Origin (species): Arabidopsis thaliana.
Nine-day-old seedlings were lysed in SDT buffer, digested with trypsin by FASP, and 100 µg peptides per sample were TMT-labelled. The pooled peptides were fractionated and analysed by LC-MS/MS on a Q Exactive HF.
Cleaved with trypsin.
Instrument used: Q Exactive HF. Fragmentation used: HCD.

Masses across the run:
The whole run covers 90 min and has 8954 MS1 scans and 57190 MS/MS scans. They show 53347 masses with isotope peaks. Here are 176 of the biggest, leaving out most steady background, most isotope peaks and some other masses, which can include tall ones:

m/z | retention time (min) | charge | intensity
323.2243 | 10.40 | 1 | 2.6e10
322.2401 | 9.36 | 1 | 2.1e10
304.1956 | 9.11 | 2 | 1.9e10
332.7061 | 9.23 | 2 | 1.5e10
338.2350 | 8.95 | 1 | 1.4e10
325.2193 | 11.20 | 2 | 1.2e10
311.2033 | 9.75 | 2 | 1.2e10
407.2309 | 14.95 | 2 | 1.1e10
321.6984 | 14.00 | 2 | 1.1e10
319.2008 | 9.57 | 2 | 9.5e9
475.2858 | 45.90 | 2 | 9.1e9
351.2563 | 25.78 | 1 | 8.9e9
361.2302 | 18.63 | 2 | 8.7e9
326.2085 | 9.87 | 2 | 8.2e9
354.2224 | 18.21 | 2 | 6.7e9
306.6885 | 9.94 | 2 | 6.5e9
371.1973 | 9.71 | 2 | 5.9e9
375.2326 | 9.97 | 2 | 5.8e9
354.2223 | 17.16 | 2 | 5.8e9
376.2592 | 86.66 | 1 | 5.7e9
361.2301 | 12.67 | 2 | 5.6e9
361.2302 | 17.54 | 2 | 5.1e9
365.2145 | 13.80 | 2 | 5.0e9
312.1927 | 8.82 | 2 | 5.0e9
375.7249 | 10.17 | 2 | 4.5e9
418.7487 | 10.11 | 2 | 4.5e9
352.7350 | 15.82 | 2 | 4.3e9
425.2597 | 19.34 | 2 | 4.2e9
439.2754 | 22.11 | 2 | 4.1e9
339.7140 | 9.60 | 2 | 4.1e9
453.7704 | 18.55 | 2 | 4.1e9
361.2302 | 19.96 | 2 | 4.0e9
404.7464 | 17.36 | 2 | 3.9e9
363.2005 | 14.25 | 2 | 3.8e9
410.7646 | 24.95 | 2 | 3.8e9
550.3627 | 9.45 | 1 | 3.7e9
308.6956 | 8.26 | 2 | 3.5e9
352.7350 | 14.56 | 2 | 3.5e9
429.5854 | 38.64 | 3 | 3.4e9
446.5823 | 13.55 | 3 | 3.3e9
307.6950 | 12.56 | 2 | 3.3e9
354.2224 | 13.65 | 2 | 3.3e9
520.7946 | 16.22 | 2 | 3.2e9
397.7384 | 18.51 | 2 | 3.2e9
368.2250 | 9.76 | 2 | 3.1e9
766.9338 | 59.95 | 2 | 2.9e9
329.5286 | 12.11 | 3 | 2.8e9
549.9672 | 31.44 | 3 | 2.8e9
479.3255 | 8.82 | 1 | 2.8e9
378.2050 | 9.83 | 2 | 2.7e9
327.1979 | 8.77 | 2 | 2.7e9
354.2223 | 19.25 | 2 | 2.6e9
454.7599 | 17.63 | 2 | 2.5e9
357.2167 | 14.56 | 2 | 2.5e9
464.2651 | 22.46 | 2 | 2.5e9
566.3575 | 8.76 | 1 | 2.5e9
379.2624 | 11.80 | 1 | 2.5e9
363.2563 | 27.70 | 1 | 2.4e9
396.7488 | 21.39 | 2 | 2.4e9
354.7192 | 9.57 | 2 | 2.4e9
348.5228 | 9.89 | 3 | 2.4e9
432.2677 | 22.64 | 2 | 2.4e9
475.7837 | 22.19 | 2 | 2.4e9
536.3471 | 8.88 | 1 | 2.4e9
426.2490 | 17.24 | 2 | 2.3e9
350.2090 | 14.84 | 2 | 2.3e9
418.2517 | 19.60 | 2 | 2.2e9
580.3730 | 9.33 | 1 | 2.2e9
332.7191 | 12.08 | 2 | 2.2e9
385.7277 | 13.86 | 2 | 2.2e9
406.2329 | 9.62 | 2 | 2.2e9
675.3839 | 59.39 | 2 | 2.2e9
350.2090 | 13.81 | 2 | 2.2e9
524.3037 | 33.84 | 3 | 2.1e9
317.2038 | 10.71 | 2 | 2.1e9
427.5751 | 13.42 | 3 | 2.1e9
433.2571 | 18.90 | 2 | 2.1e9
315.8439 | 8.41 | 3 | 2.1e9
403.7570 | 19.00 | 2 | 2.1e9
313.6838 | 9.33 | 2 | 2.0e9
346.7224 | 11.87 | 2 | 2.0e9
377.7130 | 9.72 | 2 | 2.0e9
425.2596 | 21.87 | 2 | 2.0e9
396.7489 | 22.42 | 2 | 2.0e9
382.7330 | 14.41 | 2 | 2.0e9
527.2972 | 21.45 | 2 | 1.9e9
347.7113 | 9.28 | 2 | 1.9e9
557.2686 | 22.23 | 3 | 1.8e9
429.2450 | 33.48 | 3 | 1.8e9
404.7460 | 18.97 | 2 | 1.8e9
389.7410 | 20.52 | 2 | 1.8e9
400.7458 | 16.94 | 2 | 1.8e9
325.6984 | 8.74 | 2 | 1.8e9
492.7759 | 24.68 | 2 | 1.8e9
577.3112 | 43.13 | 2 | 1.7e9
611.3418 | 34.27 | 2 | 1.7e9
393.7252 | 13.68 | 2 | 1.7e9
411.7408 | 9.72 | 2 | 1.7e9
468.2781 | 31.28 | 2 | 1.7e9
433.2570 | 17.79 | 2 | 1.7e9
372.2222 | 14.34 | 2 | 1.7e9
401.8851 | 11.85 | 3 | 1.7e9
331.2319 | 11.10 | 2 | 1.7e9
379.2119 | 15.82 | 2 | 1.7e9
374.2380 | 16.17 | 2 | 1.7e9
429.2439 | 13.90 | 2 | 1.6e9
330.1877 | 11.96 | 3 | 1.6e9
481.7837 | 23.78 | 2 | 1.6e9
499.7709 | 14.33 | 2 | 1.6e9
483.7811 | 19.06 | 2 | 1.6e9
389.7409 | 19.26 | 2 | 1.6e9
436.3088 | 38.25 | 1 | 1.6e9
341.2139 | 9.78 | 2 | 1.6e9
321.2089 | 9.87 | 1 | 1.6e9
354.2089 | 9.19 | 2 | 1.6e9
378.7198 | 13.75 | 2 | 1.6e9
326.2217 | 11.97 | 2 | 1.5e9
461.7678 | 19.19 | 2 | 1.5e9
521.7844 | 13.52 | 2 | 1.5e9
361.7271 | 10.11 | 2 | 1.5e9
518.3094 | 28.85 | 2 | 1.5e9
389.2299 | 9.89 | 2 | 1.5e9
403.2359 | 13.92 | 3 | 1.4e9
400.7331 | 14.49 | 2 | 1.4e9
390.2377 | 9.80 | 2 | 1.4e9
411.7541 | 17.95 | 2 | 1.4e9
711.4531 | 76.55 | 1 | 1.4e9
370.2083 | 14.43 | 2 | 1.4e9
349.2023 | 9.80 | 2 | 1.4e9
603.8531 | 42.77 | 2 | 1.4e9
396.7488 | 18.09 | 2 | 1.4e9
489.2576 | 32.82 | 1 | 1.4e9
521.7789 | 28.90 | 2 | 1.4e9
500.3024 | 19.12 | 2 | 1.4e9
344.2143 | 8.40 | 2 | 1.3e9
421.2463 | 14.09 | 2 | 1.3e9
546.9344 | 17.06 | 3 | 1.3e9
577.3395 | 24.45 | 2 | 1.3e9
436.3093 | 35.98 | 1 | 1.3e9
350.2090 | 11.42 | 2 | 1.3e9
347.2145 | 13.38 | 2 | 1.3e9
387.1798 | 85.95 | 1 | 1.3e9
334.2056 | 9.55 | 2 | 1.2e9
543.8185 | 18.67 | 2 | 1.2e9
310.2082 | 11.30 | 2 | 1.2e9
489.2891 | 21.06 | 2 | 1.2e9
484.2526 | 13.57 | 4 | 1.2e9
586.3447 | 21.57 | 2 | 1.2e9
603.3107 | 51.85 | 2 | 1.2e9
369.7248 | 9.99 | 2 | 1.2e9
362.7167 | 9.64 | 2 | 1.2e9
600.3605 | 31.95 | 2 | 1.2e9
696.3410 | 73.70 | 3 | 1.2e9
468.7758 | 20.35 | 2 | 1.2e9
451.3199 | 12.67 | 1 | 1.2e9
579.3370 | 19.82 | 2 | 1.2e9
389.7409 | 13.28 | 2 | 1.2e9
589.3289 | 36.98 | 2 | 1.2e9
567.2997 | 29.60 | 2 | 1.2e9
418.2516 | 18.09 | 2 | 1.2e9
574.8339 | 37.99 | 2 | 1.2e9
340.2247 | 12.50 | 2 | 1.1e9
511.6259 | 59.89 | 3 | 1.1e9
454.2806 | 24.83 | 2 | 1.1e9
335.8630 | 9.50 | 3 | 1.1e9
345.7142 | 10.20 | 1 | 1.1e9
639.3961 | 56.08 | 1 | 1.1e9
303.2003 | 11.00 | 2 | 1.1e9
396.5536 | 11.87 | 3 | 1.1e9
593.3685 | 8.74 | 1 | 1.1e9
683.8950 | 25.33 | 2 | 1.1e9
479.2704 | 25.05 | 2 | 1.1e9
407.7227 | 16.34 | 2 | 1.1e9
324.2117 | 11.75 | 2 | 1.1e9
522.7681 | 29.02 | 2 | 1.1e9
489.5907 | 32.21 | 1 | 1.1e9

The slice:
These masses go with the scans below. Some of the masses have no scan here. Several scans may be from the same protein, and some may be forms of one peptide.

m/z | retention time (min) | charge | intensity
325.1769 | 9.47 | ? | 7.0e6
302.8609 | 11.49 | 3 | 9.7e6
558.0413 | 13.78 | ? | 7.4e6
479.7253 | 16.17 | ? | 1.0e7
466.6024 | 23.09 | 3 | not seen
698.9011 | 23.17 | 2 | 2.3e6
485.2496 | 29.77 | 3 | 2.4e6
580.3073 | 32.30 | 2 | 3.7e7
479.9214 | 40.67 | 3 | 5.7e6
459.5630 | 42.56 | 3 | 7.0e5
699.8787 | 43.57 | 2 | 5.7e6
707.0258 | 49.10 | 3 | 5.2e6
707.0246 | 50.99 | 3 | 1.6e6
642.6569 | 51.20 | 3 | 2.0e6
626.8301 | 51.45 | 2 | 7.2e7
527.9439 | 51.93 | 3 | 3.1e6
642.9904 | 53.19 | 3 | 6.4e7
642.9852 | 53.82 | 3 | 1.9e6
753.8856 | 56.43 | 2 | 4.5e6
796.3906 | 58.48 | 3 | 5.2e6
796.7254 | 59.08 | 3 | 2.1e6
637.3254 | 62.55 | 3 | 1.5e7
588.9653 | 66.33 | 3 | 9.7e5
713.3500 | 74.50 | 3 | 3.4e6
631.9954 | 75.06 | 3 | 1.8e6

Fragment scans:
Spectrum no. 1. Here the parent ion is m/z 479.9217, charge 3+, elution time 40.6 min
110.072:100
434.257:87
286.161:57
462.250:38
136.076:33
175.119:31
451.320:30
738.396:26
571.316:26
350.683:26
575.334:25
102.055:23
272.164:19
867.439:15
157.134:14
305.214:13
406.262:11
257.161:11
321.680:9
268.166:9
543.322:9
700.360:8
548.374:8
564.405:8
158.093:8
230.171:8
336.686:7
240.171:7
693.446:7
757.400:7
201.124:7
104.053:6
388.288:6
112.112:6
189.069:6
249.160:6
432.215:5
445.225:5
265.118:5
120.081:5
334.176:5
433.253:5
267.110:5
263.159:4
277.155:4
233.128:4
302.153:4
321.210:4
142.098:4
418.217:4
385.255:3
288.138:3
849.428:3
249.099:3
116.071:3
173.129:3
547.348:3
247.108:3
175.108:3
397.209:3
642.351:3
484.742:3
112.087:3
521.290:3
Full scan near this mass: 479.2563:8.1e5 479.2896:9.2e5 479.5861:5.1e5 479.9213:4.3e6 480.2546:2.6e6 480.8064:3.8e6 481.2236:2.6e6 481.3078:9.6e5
Assignment: (tmtpro)-EHEYIGMVR, confident
Protein: Geranylgeranyl diphosphate reductase, chloroplastic (CHLP, Q9CA67)
What each peak is:
- 102.055: imm E
- 104.053: imm M
- 110.072: imm H
- 112.087: imm R-NH3
- 136.076: imm Y
- 158.093: y_1-NH3
- 175.119: y_1
- 189.069: GM internal
- 249.099: HE-H2O internal
- 257.161: y_2-NH3
- 267.110: HE internal
- 277.155: b_2-H2O++
- 286.161: b_2++
- 288.138: GMV internal
- 302.153: IGM internal
- 305.214: tag ion
- 334.176: YIG internal
- 350.683: b_3++
- 406.262: a_1
- 432.215: b_4++
- 434.257: b_1
- 445.225: y_4-NH3
- 462.250: y_4
- 543.322: a_2
- 571.316: b_2
- 575.334: y_5
- 700.360: b_3
- 738.396: y_6
- 849.428: y_7-H2O
- 867.439: y_7

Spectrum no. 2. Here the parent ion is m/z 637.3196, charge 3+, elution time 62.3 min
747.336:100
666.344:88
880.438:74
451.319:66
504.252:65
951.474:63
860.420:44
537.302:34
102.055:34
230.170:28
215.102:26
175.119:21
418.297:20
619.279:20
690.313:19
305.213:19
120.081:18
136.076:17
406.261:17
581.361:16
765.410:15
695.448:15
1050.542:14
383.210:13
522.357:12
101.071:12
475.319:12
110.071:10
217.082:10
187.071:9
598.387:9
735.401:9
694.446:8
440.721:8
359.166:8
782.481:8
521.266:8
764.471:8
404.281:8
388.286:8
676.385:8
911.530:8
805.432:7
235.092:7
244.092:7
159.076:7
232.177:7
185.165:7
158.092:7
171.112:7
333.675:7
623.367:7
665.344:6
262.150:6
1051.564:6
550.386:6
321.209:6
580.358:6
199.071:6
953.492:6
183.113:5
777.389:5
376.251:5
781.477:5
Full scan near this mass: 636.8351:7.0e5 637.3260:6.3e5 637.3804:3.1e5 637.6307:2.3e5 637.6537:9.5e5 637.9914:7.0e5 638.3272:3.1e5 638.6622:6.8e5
Assignment: (tmtpro)-TMEVDAVIGADGANSR, fairly confident
Protein: Geranylgeranyl diphosphate reductase, chloroplastic (CHLP, Q9CA67)
What each peak is:
- 102.055: imm E
- 158.092: y_1-NH3
- 159.076: DA-CO internal
- 171.112: AV internal
- 175.119: y_1
- 187.071: DA internal
- 215.102: VD internal
- 244.092: GAD internal
- 262.150: y_2
- 305.213: tag ion
- 359.166: y_3-NH3
- 406.261: b_1
- 504.252: y_5
- 537.302: b_2
- 619.279: y_6
- 666.344: b_3
- 690.313: y_7
- 747.336: y_8
- 765.410: b_4
- 860.420: y_9
- 880.438: b_5
- 951.474: b_6
- 1050.542: b_7

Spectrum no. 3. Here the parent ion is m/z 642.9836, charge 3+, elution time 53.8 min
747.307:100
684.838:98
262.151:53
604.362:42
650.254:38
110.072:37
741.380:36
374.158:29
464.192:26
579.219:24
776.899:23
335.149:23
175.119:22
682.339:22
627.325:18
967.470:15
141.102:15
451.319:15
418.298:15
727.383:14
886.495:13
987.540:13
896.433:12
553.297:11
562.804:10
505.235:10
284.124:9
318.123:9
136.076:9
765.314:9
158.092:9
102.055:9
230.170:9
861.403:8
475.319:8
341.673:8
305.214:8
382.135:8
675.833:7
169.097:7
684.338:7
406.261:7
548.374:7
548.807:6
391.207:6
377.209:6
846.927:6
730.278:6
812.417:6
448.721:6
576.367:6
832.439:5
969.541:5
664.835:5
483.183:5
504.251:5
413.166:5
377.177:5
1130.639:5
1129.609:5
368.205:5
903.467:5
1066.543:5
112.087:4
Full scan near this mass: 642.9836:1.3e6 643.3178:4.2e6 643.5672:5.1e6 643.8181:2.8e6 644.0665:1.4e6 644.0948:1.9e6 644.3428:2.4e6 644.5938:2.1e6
Against scan 2, the neutral mass is about 16.99 Da heavier. The peaks in common include that scan's b_1, y_1 and y_2.
Assignment: (tmtpro)-TM(ox)EVDAVIGADGAN(deam)SR, confident
Protein: Geranylgeranyl diphosphate reductase, chloroplastic (CHLP, Q9CA67)
What each peak is:
- 102.055: imm E
- 112.087: imm R-NH3
- 158.092: y_1-NH3
- 175.119: y_1
- 262.151: y_2
- 305.214: tag ion
- 377.177: y_3
- 406.261: b_1
- 505.235: y_5
- 553.297: b_2
- 682.339: b_3
- 832.439: b_5-CH4SO
- 861.403: y_9
- 896.433: b_5
- 903.467: b_6-CH4SO
- 967.470: b_6
- 1066.543: b_7

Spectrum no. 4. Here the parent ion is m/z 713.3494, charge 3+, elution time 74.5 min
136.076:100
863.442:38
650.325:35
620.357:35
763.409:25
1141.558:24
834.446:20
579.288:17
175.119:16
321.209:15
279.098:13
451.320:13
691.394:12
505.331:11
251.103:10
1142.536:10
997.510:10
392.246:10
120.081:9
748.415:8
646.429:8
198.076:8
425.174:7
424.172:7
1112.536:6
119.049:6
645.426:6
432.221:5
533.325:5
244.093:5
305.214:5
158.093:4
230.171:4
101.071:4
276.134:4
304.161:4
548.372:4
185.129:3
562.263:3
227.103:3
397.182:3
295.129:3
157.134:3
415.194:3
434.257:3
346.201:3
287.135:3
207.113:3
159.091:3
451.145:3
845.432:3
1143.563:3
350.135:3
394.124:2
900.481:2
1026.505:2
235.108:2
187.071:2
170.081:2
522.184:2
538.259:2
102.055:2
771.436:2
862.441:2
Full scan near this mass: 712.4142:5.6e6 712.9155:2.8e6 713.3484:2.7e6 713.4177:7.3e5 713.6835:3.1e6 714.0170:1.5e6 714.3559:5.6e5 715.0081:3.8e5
Assignment: (tmtpro)-SIDAGDYDYAIAFQER, confident
Protein: Geranylgeranyl diphosphate reductase, chloroplastic (CHLP, Q9CA67)
What each peak is:
- 101.071: imm Q
- 102.055: imm E
- 120.081: imm F
- 136.076: imm Y
- 157.134: AI-CO internal
- 158.093: y_1-NH3
- 175.119: y_1
- 185.129: AI internal
- 187.071: DA internal
- 207.113: YA-CO internal
- 235.108: YA internal
- 244.093: DAG internal
- 251.103: DY-CO internal
- 276.134: FQ internal
- 279.098: DY internal
- 287.135: y_2-NH3
- 304.161: y_2
- 305.214: tag ion
- 350.135: DYA internal
- 392.246: b_1
- 394.124: DYD internal
- 415.194: y_3-NH3
- 432.221: y_3
- 451.145: GDYD internal
- 505.331: b_2
- 562.263: y_4-NH3
- 579.288: y_4
- 620.357: b_3
- 650.325: y_5
- 691.394: b_4
- 748.415: b_5
- 763.409: y_6
- 834.446: y_7
- 845.432: b_6-H2O
- 863.442: b_6
- 997.510: y_8
- 1026.505: b_7
- 1112.536: y_9

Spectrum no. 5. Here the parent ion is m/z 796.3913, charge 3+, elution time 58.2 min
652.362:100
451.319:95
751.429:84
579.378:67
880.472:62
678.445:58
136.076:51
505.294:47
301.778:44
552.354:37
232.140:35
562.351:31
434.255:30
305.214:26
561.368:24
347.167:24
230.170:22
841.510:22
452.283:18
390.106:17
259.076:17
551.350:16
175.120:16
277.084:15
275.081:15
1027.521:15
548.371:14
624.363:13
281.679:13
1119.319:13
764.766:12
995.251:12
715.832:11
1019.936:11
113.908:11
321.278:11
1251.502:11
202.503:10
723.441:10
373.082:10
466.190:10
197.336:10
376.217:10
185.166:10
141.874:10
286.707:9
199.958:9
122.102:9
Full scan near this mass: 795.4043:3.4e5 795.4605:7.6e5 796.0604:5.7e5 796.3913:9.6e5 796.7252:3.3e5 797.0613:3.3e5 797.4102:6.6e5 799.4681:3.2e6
Assignment: (tmtpro)-EAFVEM(ox)C(cam)NDEYVQK(tmtpro) picked at isotope +1, confident
Protein: Geranylgeranyl diphosphate reductase, chloroplastic (CHLP, Q9CA67)
What each peak is:
- 136.076: imm Y
- 259.076: EM(ox)-H2O internal
- 275.081: C(cam)N internal
- 277.084: EM(ox) internal
- 281.679: y_2-NH3++
- 305.214: tag ion
- 390.106: C(cam)ND internal
- 434.255: b_1
- 451.319: y_1
- 505.294: b_2
- 561.368: y_2-H2O
- 562.351: y_2-NH3
- 579.378: y_2
- 624.363: a_3
- 652.362: b_3
- 678.445: y_3
- 751.429: b_4
- 841.510: y_4
- 880.472: b_5

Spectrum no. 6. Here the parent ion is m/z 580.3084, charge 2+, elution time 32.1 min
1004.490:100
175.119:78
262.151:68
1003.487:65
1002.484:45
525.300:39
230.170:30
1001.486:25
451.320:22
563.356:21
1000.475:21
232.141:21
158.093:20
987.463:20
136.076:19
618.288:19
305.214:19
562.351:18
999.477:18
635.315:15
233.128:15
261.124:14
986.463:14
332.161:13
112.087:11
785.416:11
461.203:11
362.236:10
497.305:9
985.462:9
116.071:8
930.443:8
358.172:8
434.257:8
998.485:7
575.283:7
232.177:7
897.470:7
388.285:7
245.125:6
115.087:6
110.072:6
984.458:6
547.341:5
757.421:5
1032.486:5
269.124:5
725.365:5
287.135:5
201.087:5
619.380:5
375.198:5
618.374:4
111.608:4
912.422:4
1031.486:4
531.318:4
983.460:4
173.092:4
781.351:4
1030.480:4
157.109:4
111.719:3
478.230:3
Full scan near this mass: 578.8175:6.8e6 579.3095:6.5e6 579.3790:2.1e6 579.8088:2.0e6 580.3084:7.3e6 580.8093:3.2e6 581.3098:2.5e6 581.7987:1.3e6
Assignment: (tmtpro)-GYPYAER, fairly confident
Protein: 1-deoxy-D-xylulose-5-phosphate synthase, chloroplastic (DXS, Q38854)
What each peak is:
- 112.087: imm R-NH3
- 136.076: imm Y
- 157.109: y_1-H2O
- 158.093: y_1-NH3
- 175.119: y_1
- 261.124: y_4-NH3++
- 287.135: y_2-NH3
- 305.214: tag ion
- 332.161: PYA internal
- 358.172: y_3-NH3
- 362.236: b_1
- 375.198: y_3
- 461.203: PYAE internal
- 497.305: a_2
- 525.300: b_2
- 618.288: y_5-NH3
- 635.315: y_5
- 757.421: a_4
- 781.351: y_6-NH3
- 785.416: b_4

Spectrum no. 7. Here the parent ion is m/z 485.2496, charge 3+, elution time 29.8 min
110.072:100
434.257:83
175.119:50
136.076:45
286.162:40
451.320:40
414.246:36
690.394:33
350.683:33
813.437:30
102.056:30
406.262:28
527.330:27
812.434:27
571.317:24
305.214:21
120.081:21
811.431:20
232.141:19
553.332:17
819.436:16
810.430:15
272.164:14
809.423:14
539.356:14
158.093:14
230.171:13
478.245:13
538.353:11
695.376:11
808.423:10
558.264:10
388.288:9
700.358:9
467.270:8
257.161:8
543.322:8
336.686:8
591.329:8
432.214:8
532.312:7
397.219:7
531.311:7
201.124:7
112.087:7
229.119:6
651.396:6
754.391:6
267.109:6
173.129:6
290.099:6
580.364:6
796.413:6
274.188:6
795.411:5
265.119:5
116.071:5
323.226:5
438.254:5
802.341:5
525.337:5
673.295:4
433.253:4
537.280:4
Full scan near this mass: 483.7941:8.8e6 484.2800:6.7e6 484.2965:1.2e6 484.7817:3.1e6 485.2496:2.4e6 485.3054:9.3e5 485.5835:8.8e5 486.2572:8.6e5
Compared with scan 1, this peptide measures about 15.98 Da heavier. Shared peaks include scan 1's b_1, b_2, b_2++, b_3, b_3++, b_4++ and y_1. Shifted by that mass: that scan's y_4 to 478.245, y_5 to 591.329, y_6 to 754.391.
Assignment: (tmtpro)-EHEYIGM(ox)VR, fairly confident
Protein: Geranylgeranyl diphosphate reductase, chloroplastic (CHLP, Q9CA67)
What each peak is:
- 102.056: imm E
- 110.072: imm H
- 112.087: imm R-NH3
- 136.076: imm Y
- 158.093: y_1-NH3
- 175.119: y_1
- 257.161: y_2-NH3
- 267.109: HE internal
- 274.188: y_2
- 286.162: b_2++
- 305.214: tag ion
- 350.683: b_3++
- 406.262: a_1
- 414.246: y_4-CH4SO
- 432.214: b_4++
- 434.257: b_1
- 478.245: y_4
- 527.330: y_5-CH4SO
- 543.322: a_2
- 571.317: b_2
- 591.329: y_5
- 690.394: y_6-CH4SO
- 700.358: b_3
- 754.391: y_6
- 819.436: y_7-CH4SO

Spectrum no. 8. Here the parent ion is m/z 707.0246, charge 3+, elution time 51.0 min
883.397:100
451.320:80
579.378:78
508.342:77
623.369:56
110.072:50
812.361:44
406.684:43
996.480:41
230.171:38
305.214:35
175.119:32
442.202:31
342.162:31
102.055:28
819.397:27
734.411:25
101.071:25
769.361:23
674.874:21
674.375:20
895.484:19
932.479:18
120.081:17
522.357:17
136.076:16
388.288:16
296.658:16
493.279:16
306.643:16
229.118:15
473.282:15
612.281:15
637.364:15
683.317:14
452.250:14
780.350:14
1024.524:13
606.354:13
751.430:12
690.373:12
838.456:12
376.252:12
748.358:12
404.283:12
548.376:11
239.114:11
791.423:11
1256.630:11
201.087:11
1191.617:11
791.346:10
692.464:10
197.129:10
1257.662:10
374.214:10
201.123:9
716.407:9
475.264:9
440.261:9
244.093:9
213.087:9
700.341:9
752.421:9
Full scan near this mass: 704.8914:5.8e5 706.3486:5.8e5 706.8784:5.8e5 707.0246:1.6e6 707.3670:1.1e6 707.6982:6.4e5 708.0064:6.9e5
Assignment: (tmtpro)-M(ox)C(cam)AEAIVEGSQN(deam)GK(tmtpro), confident
Protein: Geranylgeranyl diphosphate reductase, chloroplastic (CHLP, Q9CA67)
What each peak is:
- 101.071: imm Q
- 102.055: imm E
- 305.214: tag ion
- 451.320: y_1
- 452.250: b_1
- 508.342: y_2
- 612.281: b_2
- 623.369: y_3
- 683.317: b_3
- 748.358: b_4-CH4SO
- 751.430: y_4
- 812.361: b_4
- 819.397: b_5-CH4SO
- 838.456: y_5
- 883.397: b_5
- 895.484: y_6
- 932.479: b_6-CH4SO
- 996.480: b_6
- 1024.524: y_7

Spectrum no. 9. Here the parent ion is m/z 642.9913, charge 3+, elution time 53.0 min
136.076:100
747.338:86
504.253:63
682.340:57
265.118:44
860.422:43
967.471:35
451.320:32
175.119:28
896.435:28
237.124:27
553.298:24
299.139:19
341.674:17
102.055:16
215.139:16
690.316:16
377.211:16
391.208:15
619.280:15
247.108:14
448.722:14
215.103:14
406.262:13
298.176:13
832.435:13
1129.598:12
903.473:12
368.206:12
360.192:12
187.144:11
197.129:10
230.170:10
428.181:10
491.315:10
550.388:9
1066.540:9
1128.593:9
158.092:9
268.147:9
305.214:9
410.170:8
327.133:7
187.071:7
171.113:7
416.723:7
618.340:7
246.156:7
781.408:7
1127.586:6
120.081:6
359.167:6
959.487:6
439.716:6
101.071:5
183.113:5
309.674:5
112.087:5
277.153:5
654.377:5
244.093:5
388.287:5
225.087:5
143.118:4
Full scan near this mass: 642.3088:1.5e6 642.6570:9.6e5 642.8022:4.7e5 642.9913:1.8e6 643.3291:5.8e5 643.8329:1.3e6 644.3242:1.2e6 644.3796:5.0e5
Assignment: (tmtpro)-TM(ox)EVDAVIGADGANSR picked at isotope +1, confident
Protein: Geranylgeranyl diphosphate reductase, chloroplastic (CHLP, Q9CA67)
What each peak is:
- 102.055: imm E
- 112.087: imm R-NH3
- 143.118: AV-CO internal
- 158.092: y_1-NH3
- 171.113: AV internal
- 175.119: y_1
- 187.071: DA internal
- 215.103: VD internal
- 244.093: GAD internal
- 305.214: tag ion
- 359.167: y_3-NH3
- 406.262: b_1
- 504.253: y_5
- 553.298: b_2
- 618.340: b_3-CH4SO
- 619.280: y_6
- 682.340: b_3
- 690.316: y_7
- 747.338: y_8
- 781.408: b_4
- 832.435: b_5-CH4SO
- 860.422: y_9
- 896.435: b_5
- 903.473: b_6-CH4SO
- 959.487: y_10
- 967.471: b_6
- 1066.540: b_7

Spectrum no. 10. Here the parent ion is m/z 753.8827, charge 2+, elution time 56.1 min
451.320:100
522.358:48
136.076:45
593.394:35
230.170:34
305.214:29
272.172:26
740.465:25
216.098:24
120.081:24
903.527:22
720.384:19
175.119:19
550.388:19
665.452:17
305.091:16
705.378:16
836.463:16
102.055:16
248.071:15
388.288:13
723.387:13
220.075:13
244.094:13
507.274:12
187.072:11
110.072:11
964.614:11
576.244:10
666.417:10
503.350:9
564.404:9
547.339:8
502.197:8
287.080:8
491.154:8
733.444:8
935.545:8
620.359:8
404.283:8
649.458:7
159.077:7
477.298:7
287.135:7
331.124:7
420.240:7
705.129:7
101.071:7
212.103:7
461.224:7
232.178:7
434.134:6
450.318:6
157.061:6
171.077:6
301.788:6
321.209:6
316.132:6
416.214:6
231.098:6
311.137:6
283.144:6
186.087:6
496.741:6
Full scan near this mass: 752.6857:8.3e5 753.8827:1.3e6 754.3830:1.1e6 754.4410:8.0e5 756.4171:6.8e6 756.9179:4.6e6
Assignment: C(cam)SGEGIYFAAK(tmtpro), confident
Protein: Geranylgeranyl diphosphate reductase, chloroplastic (CHLP, Q9CA67)
What each peak is:
- 102.055: imm E
- 120.081: imm F
- 136.076: imm Y
- 220.075: a_2
- 244.094: GEG internal
- 248.071: b_2
- 287.080: b_3-H2O
- 305.091: b_3
- 305.214: tag ion
- 331.124: SGEG internal
- 434.134: b_4
- 451.320: y_1
- 491.154: b_5
- 522.358: y_2
- 593.394: y_3
- 740.465: y_4
- 903.527: y_5

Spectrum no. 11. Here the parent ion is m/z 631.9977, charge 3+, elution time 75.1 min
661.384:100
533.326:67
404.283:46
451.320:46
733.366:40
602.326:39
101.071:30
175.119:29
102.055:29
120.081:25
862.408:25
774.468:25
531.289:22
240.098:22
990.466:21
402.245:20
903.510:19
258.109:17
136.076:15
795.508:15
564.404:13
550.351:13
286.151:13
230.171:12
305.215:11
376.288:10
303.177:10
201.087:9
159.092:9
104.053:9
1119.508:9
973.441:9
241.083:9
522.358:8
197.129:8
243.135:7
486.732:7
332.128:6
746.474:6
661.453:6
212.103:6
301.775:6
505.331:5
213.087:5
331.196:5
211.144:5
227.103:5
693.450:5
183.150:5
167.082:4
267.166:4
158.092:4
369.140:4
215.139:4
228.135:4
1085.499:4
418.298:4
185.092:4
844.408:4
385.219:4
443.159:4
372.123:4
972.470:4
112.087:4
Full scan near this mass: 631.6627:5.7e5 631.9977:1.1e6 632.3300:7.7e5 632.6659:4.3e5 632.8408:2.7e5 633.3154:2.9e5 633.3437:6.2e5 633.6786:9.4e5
Assignment: (tmtpro)-VEQLEQEMAEVQR picked at isotope +1, confident
Protein: Ypt/Rab-GAP domain of gyp1p superfamily protein (At3g55020, F4JF82)
What each peak is:
- 101.071: imm Q
- 102.055: imm E
- 104.053: imm M
- 112.087: imm R-NH3
- 158.092: y_1-NH3
- 175.119: y_1
- 201.087: AE internal
- 215.139: LE-CO internal
- 228.135: VQ internal
- 240.098: EQ-H2O internal
- 243.135: LE internal
- 258.109: EQ internal
- 286.151: y_2-NH3
- 303.177: y_2
- 305.215: tag ion
- 332.128: EMA internal
- 376.288: a_1
- 385.219: y_3-NH3
- 402.245: y_3
- 404.283: b_1
- 486.732: y_8-H2O++
- 505.331: a_2
- 531.289: y_4
- 533.326: b_2
- 602.326: y_5
- 661.384: b_3
- 733.366: y_6
- 746.474: a_4
- 774.468: b_4
- 862.408: y_7
- 903.510: b_5
- 973.441: y_8-NH3
- 990.466: y_8
- 1119.508: y_9

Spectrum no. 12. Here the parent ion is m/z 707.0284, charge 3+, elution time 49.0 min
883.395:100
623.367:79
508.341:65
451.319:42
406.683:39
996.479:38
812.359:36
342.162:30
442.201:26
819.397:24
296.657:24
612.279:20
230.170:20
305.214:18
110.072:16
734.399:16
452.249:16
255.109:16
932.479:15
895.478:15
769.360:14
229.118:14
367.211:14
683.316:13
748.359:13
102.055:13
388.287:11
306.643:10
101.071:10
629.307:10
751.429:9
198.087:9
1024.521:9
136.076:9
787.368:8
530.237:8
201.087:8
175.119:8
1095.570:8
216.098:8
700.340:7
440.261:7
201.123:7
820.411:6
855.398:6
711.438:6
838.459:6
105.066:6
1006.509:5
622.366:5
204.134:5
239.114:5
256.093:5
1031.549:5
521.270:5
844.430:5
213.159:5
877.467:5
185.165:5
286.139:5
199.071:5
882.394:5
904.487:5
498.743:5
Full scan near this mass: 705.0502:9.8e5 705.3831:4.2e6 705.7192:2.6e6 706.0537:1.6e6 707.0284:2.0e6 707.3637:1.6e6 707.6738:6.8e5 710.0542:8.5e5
The same precursor as scan 8, but 2 min earlier. Shared peaks include that scan's b_6, y_1, y_2, y_3, y_4, y_5, y_6 and y_7.
Assignment: (tmtpro)-M(ox)C(cam)AEAIVEGSQN(deam)GK(tmtpro), confident
Protein: Geranylgeranyl diphosphate reductase, chloroplastic (CHLP, Q9CA67)
What each peak is:
- 101.071: imm Q
- 102.055: imm E
- 185.165: IV-CO internal
- 198.087: SQ-H2O internal
- 201.087: AE internal
- 201.123: VE-CO internal
- 213.159: IV internal
- 216.098: SQ internal
- 229.118: VE internal
- 286.139: VEG internal
- 305.214: tag ion
- 451.319: y_1
- 452.249: b_1
- 508.341: y_2
- 612.279: b_2
- 623.367: y_3
- 683.316: b_3
- 734.399: y_4-NH3
- 748.359: b_4-CH4SO
- 751.429: y_4
- 812.359: b_4
- 819.397: b_5-CH4SO
- 838.459: y_5
- 855.398: a_5
- 877.467: y_6-H2O
- 883.395: b_5
- 895.478: y_6
- 932.479: b_6-CH4SO
- 996.479: b_6
- 1006.509: y_7-H2O
- 1024.521: y_7
- 1031.549: b_7-CH4SO

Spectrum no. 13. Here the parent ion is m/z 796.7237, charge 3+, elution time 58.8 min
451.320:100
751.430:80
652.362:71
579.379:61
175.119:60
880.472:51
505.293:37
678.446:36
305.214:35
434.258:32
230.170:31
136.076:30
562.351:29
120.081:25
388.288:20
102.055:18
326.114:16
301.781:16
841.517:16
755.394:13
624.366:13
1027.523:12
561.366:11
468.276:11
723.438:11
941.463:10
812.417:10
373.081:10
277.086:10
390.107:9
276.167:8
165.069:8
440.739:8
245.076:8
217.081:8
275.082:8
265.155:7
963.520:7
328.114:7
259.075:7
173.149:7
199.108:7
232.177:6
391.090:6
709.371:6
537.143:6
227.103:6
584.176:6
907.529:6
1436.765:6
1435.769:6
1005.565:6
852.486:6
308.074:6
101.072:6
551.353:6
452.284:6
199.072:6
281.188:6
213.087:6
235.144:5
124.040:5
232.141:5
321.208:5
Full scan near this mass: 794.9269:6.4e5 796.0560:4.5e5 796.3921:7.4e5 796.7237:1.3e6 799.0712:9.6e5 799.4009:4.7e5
Assignment: (tmtpro)-EAFVEM(ox)C(cam)NDEYVQK(tmtpro) picked at isotope +2, fairly confident; or (tmtpro)-EAFVEM(ox)C(cam)N(deam)DEYVQK(tmtpro) picked at isotope +1, doubtful
Either deamidation, or the instrument picked a heavier isotope.
Protein: Geranylgeranyl diphosphate reductase, chloroplastic (CHLP, Q9CA67)
What each peak is, assuming the first:
- 101.072: imm Q
- 102.055: imm E
- 120.081: imm F
- 136.076: imm Y
- 217.081: DE-CO internal
- 245.076: DE internal
- 259.075: EM(ox)-H2O internal
- 275.082: C(cam)N internal
- 277.086: EM(ox) internal
- 305.214: tag ion
- 308.074: M(ox)C(cam) internal
- 390.107: C(cam)ND internal
- 434.258: b_1
- 451.320: y_1
- 505.293: b_2
- 537.143: M(ox)C(cam)ND internal
- 561.366: y_2-H2O
- 562.351: y_2-NH3
- 579.379: y_2
- 624.366: a_3
- 652.362: b_3
- 678.446: y_3
- 723.438: a_4
- 751.430: b_4
- 841.517: y_4
- 880.472: b_5

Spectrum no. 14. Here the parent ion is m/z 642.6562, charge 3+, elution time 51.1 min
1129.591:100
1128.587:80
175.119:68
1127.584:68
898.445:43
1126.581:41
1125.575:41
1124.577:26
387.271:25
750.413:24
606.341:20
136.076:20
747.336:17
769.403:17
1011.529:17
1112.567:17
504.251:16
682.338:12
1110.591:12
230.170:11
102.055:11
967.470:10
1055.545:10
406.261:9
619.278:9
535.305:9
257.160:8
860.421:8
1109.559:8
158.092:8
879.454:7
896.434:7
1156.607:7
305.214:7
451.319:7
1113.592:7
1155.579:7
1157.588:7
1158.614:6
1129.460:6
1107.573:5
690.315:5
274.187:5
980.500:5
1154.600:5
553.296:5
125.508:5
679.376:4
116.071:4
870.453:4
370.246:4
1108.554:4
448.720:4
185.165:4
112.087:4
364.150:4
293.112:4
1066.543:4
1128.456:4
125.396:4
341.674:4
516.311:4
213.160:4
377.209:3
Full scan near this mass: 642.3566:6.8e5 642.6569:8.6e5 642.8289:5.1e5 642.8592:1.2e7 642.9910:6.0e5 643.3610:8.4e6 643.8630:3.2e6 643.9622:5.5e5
Relative to scan 3, the neutral mass is about 0.98 Da lighter. Shared peaks include scan 3's b_1, b_2, b_3, b_5, b_6, b_7 and y_1. Shifted by that mass: scan 3's y_5 to 504.251, y_9 to 860.421.
Assignment: (tmtpro)-TM(ox)EVDAVIGADGANSR, confident
Protein: Geranylgeranyl diphosphate reductase, chloroplastic (CHLP, Q9CA67)
What each peak is:
- 102.055: imm E
- 112.087: imm R-NH3
- 158.092: y_1-NH3
- 175.119: y_1
- 305.214: tag ion
- 406.261: b_1
- 504.251: y_5
- 553.296: b_2
- 619.278: y_6
- 682.338: b_3
- 690.315: y_7
- 747.336: y_8
- 860.421: y_9
- 896.434: b_5
- 967.470: b_6
- 1066.543: b_7
Apparently also in the isolation window: (tmtpro)-TEAYELVR [z=2] - y_2 274.187, y_3 387.271, y_4 516.311, b_2 535.305, b_3 606.341, y_5 679.376, y_6 750.413, b_4 769.403, y_7 879.454, b_5 898.445, b_6 1011.529, b_7 1110.591

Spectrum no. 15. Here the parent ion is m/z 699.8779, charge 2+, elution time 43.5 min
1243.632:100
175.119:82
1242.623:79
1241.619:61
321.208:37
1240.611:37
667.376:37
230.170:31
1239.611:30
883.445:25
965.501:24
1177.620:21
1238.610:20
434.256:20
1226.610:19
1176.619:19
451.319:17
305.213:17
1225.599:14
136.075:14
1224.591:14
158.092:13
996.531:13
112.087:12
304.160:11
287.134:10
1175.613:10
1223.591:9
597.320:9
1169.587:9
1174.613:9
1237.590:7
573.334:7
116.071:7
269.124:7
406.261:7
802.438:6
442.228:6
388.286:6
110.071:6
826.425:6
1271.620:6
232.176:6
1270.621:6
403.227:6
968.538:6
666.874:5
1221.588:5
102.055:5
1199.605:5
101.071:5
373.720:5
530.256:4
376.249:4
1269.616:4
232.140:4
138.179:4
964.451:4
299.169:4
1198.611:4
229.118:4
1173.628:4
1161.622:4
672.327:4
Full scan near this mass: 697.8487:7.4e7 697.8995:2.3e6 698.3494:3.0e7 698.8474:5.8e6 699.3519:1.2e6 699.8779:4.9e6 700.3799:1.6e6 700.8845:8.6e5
Assignment: (tmtpro)-EYTQGLVER, confident
Protein: hypothetical protein (AT9943_LOCUS16979, A0A7G2F1J5)
What each peak is:
- 101.071: imm Q
- 102.055: imm E
- 112.087: imm R-NH3
- 136.075: imm Y
- 158.092: y_1-NH3
- 175.119: y_1
- 287.134: y_2-NH3
- 299.169: QGL internal
- 304.160: y_2
- 305.213: tag ion
- 403.227: y_3
- 406.261: a_1
- 434.256: b_1
- 573.334: y_5
- 597.320: b_2
- 802.438: y_7
- 826.425: b_4
- 883.445: b_5
- 965.501: y_8
- 968.538: a_6
- 996.531: b_6

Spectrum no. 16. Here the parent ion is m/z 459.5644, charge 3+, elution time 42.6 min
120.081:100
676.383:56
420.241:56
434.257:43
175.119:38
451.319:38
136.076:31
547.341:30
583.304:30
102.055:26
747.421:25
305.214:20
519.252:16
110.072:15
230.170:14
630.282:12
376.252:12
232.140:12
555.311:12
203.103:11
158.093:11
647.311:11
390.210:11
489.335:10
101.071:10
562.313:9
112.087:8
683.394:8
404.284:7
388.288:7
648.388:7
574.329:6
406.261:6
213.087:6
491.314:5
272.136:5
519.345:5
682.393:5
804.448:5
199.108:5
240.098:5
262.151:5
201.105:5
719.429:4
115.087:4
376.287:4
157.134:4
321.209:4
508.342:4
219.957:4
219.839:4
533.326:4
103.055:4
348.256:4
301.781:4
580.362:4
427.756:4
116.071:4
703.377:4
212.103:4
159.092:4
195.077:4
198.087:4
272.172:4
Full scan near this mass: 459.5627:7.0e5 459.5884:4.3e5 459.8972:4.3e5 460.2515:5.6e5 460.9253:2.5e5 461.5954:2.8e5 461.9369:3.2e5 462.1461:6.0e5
Assignment: (tmtpro)-DYFQETNR, fairly confident
Protein: Radical SAM superfamily protein (At2g39670, F4IVY6)
What each peak is:
- 101.071: imm Q
- 102.055: imm E
- 112.087: imm R-NH3
- 120.081: imm F
- 136.076: imm Y
- 158.093: y_1-NH3
- 175.119: y_1
- 272.136: y_2-NH3
- 305.214: tag ion
- 390.210: y_3
- 420.241: b_1
- 519.252: y_4
- 555.311: a_2
- 583.304: b_2
- 630.282: y_5-NH3
- 647.311: y_5

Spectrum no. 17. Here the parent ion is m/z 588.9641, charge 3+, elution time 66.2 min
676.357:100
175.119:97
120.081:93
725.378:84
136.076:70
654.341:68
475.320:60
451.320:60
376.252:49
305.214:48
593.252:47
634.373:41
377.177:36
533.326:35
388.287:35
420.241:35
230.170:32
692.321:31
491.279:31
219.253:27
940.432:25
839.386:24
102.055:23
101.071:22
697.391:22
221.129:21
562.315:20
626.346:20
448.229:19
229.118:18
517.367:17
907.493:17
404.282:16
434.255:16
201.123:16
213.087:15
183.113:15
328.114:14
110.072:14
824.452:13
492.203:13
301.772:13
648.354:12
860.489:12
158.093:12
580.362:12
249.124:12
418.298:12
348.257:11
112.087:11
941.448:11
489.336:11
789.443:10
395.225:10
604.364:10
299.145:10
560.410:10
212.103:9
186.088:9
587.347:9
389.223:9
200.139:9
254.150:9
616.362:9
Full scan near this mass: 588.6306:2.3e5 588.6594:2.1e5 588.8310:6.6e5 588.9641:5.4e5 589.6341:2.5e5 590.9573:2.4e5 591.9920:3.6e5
Assignment: (tmtpro)-EGYAVTFVTDSDR picked at isotope +1, confident
Protein: DEAD-box ATP-dependent RNA helicase 28 (RH28, Q9ZRZ8)
What each peak is:
- 102.055: imm E
- 112.087: imm R-NH3
- 120.081: imm F
- 136.076: imm Y
- 158.093: y_1-NH3
- 175.119: y_1
- 183.113: VT-H2O internal
- 201.123: VT internal
- 221.129: TF-CO internal
- 249.124: TF internal
- 305.214: tag ion
- 377.177: y_3
- 434.255: b_1
- 491.279: b_2
- 492.203: y_4
- 593.252: y_5
- 626.346: a_3
- 654.341: b_3
- 692.321: y_6
- 725.378: b_4
- 824.452: b_5
- 839.386: y_7
- 907.493: b_6-H2O
- 940.432: y_8

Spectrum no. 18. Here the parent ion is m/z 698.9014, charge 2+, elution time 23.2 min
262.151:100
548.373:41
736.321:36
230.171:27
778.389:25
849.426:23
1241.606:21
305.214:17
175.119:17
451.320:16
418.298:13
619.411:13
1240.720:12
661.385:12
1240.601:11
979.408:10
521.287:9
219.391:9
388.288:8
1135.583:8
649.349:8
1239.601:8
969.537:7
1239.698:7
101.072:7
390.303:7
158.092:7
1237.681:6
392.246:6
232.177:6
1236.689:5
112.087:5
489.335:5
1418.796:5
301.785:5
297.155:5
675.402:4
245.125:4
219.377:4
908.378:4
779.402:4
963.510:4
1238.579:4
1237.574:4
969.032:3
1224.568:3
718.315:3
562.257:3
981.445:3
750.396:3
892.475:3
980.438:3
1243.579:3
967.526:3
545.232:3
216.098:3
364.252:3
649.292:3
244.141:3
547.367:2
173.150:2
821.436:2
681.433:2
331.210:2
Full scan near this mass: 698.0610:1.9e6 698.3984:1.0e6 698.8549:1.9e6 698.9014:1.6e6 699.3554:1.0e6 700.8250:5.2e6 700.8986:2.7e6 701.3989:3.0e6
Assignment: (tmtpro)-SEQEAPK(tmtpro), fairly confident
Protein: Ypt/Rab-GAP domain of gyp1p superfamily protein (At3g55020, F4JF82)
What each peak is:
- 101.072: imm Q
- 305.214: tag ion
- 364.252: a_1
- 392.246: b_1
- 451.320: y_1
- 521.287: b_2
- 548.373: y_2
- 619.411: y_3
- 649.349: b_3
- 750.396: a_4
- 778.389: b_4
- 821.436: a_5
- 849.426: b_5

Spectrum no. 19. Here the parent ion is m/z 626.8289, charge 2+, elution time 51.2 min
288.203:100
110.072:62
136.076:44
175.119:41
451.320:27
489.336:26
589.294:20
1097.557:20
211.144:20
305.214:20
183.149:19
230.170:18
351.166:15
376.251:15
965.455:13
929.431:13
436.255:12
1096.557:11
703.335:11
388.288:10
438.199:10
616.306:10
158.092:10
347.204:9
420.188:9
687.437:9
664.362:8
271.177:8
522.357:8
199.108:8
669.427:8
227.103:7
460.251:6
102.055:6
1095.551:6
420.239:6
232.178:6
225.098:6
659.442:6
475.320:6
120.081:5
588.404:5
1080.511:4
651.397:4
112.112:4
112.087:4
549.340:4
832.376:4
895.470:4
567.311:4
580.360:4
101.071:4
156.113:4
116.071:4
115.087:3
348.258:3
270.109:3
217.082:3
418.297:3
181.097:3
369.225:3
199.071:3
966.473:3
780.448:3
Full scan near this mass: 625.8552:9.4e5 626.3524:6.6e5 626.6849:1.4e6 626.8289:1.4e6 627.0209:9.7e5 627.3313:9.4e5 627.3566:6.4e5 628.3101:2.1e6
Assignment: (tmtpro)-MIDEGDLR, confident
Protein: Geranylgeranyl diphosphate reductase, chloroplastic (CHLP, Q9CA67)
What each peak is:
- 102.055: imm E
- 112.087: imm R-NH3
- 158.092: y_1-NH3
- 175.119: y_1
- 271.177: y_2-NH3
- 288.203: y_2
- 305.214: tag ion
- 436.255: b_1
- 460.251: y_4
- 549.340: b_2
- 589.294: y_5
- 664.362: b_3
- 965.455: b_6
Apparently also in the isolation window: (tmtpro)-ALPTYTPESPGDATR [z=3] - y_3 347.204, b_2 489.336, y_6 616.306, b_4 687.437, y_7 703.335, y_8 832.376, y_9 929.431

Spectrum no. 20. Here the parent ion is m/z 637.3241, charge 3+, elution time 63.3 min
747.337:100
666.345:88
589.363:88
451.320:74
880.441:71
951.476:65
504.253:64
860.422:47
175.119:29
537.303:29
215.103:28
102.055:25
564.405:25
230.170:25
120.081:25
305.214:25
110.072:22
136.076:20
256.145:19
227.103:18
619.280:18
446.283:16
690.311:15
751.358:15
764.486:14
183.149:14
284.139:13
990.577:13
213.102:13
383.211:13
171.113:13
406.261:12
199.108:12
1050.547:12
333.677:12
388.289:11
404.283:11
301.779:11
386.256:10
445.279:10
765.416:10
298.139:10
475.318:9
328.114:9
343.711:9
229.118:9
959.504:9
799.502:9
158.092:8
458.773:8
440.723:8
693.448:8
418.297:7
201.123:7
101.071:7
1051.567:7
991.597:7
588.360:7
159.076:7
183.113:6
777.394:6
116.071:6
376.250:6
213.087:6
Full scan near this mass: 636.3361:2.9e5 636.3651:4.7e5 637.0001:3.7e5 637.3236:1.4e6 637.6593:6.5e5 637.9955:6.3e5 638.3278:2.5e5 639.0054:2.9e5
Same precursor as scan 2. The peaks in common include that scan's b_6, b_7, y_1, y_5, y_6, y_7, y_8 and y_9.
Assignment: (tmtpro)-TMEVDAVIGADGANSR, confident
Protein: Geranylgeranyl diphosphate reductase, chloroplastic (CHLP, Q9CA67)
What each peak is:
- 102.055: imm E
- 158.092: y_1-NH3
- 171.113: AV internal
- 175.119: y_1
- 201.123: EV-CO internal
- 215.103: VD internal
- 229.118: EV internal
- 305.214: tag ion
- 406.261: b_1
- 504.253: y_5
- 537.303: b_2
- 619.280: y_6
- 666.345: b_3
- 690.311: y_7
- 747.337: y_8
- 765.416: b_4
- 860.422: y_9
- 880.441: b_5
- 951.476: b_6
- 1050.547: b_7

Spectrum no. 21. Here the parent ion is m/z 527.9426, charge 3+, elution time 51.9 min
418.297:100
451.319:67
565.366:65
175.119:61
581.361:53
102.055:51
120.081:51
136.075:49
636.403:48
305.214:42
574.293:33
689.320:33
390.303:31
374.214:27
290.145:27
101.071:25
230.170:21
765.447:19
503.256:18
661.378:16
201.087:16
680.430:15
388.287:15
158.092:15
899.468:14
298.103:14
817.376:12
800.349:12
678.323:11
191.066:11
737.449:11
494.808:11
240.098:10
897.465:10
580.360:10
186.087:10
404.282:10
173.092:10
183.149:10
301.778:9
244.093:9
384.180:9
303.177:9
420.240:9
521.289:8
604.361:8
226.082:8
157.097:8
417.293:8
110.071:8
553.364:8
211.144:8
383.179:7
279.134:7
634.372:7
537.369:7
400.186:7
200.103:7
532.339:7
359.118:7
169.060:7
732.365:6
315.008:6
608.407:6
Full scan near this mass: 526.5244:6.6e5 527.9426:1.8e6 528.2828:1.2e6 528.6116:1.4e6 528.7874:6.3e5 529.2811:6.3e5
Assignment: (tmtpro)-IFAEQDAEAQR, confident
Protein: Ypt/Rab-GAP domain of gyp1p superfamily protein (At3g55020, F4JF82)
What each peak is:
- 101.071: imm Q
- 102.055: imm E
- 120.081: imm F
- 158.092: y_1-NH3
- 173.092: AE-CO internal
- 175.119: y_1
- 200.103: AQ internal
- 201.087: AE internal
- 244.093: QD internal
- 279.134: y_5-NH3++
- 303.177: y_2
- 305.214: tag ion
- 374.214: y_3
- 390.303: a_1
- 400.186: y_7-H2O++
- 418.297: b_1
- 503.256: y_4
- 537.369: a_2
- 565.366: b_2
- 574.293: y_5
- 608.407: a_3
- 636.403: b_3
- 689.320: y_6
- 737.449: a_4
- 765.447: b_4
- 800.349: y_7-NH3
- 817.376: y_7

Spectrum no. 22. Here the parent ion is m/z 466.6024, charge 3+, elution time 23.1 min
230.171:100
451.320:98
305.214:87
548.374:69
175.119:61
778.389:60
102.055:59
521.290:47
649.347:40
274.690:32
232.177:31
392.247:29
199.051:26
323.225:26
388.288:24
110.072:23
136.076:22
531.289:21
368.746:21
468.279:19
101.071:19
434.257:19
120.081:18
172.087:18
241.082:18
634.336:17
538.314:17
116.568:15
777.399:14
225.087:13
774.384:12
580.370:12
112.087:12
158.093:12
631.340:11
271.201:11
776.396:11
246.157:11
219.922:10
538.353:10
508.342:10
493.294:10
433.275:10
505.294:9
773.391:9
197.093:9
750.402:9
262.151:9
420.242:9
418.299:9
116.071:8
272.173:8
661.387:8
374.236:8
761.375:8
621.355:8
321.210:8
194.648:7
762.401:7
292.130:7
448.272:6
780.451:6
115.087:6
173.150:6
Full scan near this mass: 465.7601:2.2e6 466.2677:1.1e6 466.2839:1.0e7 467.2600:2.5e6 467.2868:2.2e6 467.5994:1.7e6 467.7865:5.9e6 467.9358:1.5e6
Assignment: (tmtpro)-SEQEAPK(tmtpro) picked at isotope +1, confident
Protein: Ypt/Rab-GAP domain of gyp1p superfamily protein (At3g55020, F4JF82)
What each peak is:
- 101.071: imm Q
- 102.055: imm E
- 274.690: y_2++
- 305.214: tag ion
- 392.247: b_1
- 451.320: y_1
- 493.294: a_2
- 521.290: b_2
- 548.374: y_2
- 621.355: a_3
- 631.340: b_3-H2O
- 649.347: b_3
- 778.389: b_4

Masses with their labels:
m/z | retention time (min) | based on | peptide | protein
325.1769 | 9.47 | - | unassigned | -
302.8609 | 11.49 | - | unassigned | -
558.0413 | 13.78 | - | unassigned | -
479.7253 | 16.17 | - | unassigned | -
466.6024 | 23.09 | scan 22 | (tmtpro)-SEQEAPK(tmtpro) picked at isotope +1 | Ypt/Rab-GAP domain of gyp1p superfamily protein (F4JF82)
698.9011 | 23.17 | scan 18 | (tmtpro)-SEQEAPK(tmtpro) | Ypt/Rab-GAP domain of gyp1p superfamily protein (F4JF82)
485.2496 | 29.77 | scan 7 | (tmtpro)-EHEYIGM(ox)VR | CHLP
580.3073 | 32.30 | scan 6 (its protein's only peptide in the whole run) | (tmtpro)-GYPYAER | DXS (rests on one peptide)
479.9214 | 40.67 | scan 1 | (tmtpro)-EHEYIGMVR | CHLP
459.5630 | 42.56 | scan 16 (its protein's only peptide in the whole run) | (tmtpro)-DYFQETNR | Radical SAM superfamily protein (F4IVY6) (rests on one peptide)
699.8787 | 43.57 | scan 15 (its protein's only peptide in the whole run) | (tmtpro)-EYTQGLVER | hypothetical protein (A0A7G2F1J5) (rests on one peptide)
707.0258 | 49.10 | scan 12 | (tmtpro)-M(ox)C(cam)AEAIVEGSQN(deam)GK(tmtpro) | CHLP
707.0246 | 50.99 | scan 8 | (tmtpro)-M(ox)C(cam)AEAIVEGSQN(deam)GK(tmtpro) | CHLP
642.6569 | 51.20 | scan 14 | (tmtpro)-TM(ox)EVDAVIGADGANSR | CHLP
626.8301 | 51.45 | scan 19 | (tmtpro)-MIDEGDLR | CHLP
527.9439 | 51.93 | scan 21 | (tmtpro)-IFAEQDAEAQR | Ypt/Rab-GAP domain of gyp1p superfamily protein (F4JF82)
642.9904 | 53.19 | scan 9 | (tmtpro)-TM(ox)EVDAVIGADGANSR picked at isotope +1 | CHLP
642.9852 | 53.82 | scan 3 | (tmtpro)-TM(ox)EVDAVIGADGAN(deam)SR | CHLP
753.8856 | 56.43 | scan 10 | C(cam)SGEGIYFAAK(tmtpro) | CHLP
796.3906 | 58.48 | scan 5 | (tmtpro)-EAFVEM(ox)C(cam)NDEYVQK(tmtpro) picked at isotope +1 | CHLP
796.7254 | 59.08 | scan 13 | (tmtpro)-EAFVEM(ox)C(cam)NDEYVQK(tmtpro) picked at isotope +2 | CHLP
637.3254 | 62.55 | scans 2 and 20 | (tmtpro)-TMEVDAVIGADGANSR | CHLP
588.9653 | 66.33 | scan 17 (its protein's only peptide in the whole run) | (tmtpro)-EGYAVTFVTDSDR picked at isotope +1 | RH28 (rests on one peptide)
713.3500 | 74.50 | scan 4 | (tmtpro)-SIDAGDYDYAIAFQER | CHLP
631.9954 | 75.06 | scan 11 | (tmtpro)-VEQLEQEMAEVQR picked at isotope +1 | Ypt/Rab-GAP domain of gyp1p superfamily protein (F4JF82)

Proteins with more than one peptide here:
- Scans 1, 2, 3, 4, 5, 7, 8, 9, 10, 12, 13, 14, 19 and 20: 7 peptides of Geranylgeranyl diphosphate reductase, chloroplastic (CHLP, Q9CA67). These scans cover residues 138-146, 202-217, 221-236, 341-351, 355-368, 370-377 and 409-422 of its 467 residues.
- Scans 11, 18, 21 and 22: 3 peptides of Ypt/Rab-GAP domain of gyp1p superfamily protein (At3g55020, F4JF82). These scans cover residues 166-172, 649-661 and 692-702 of its 819 residues.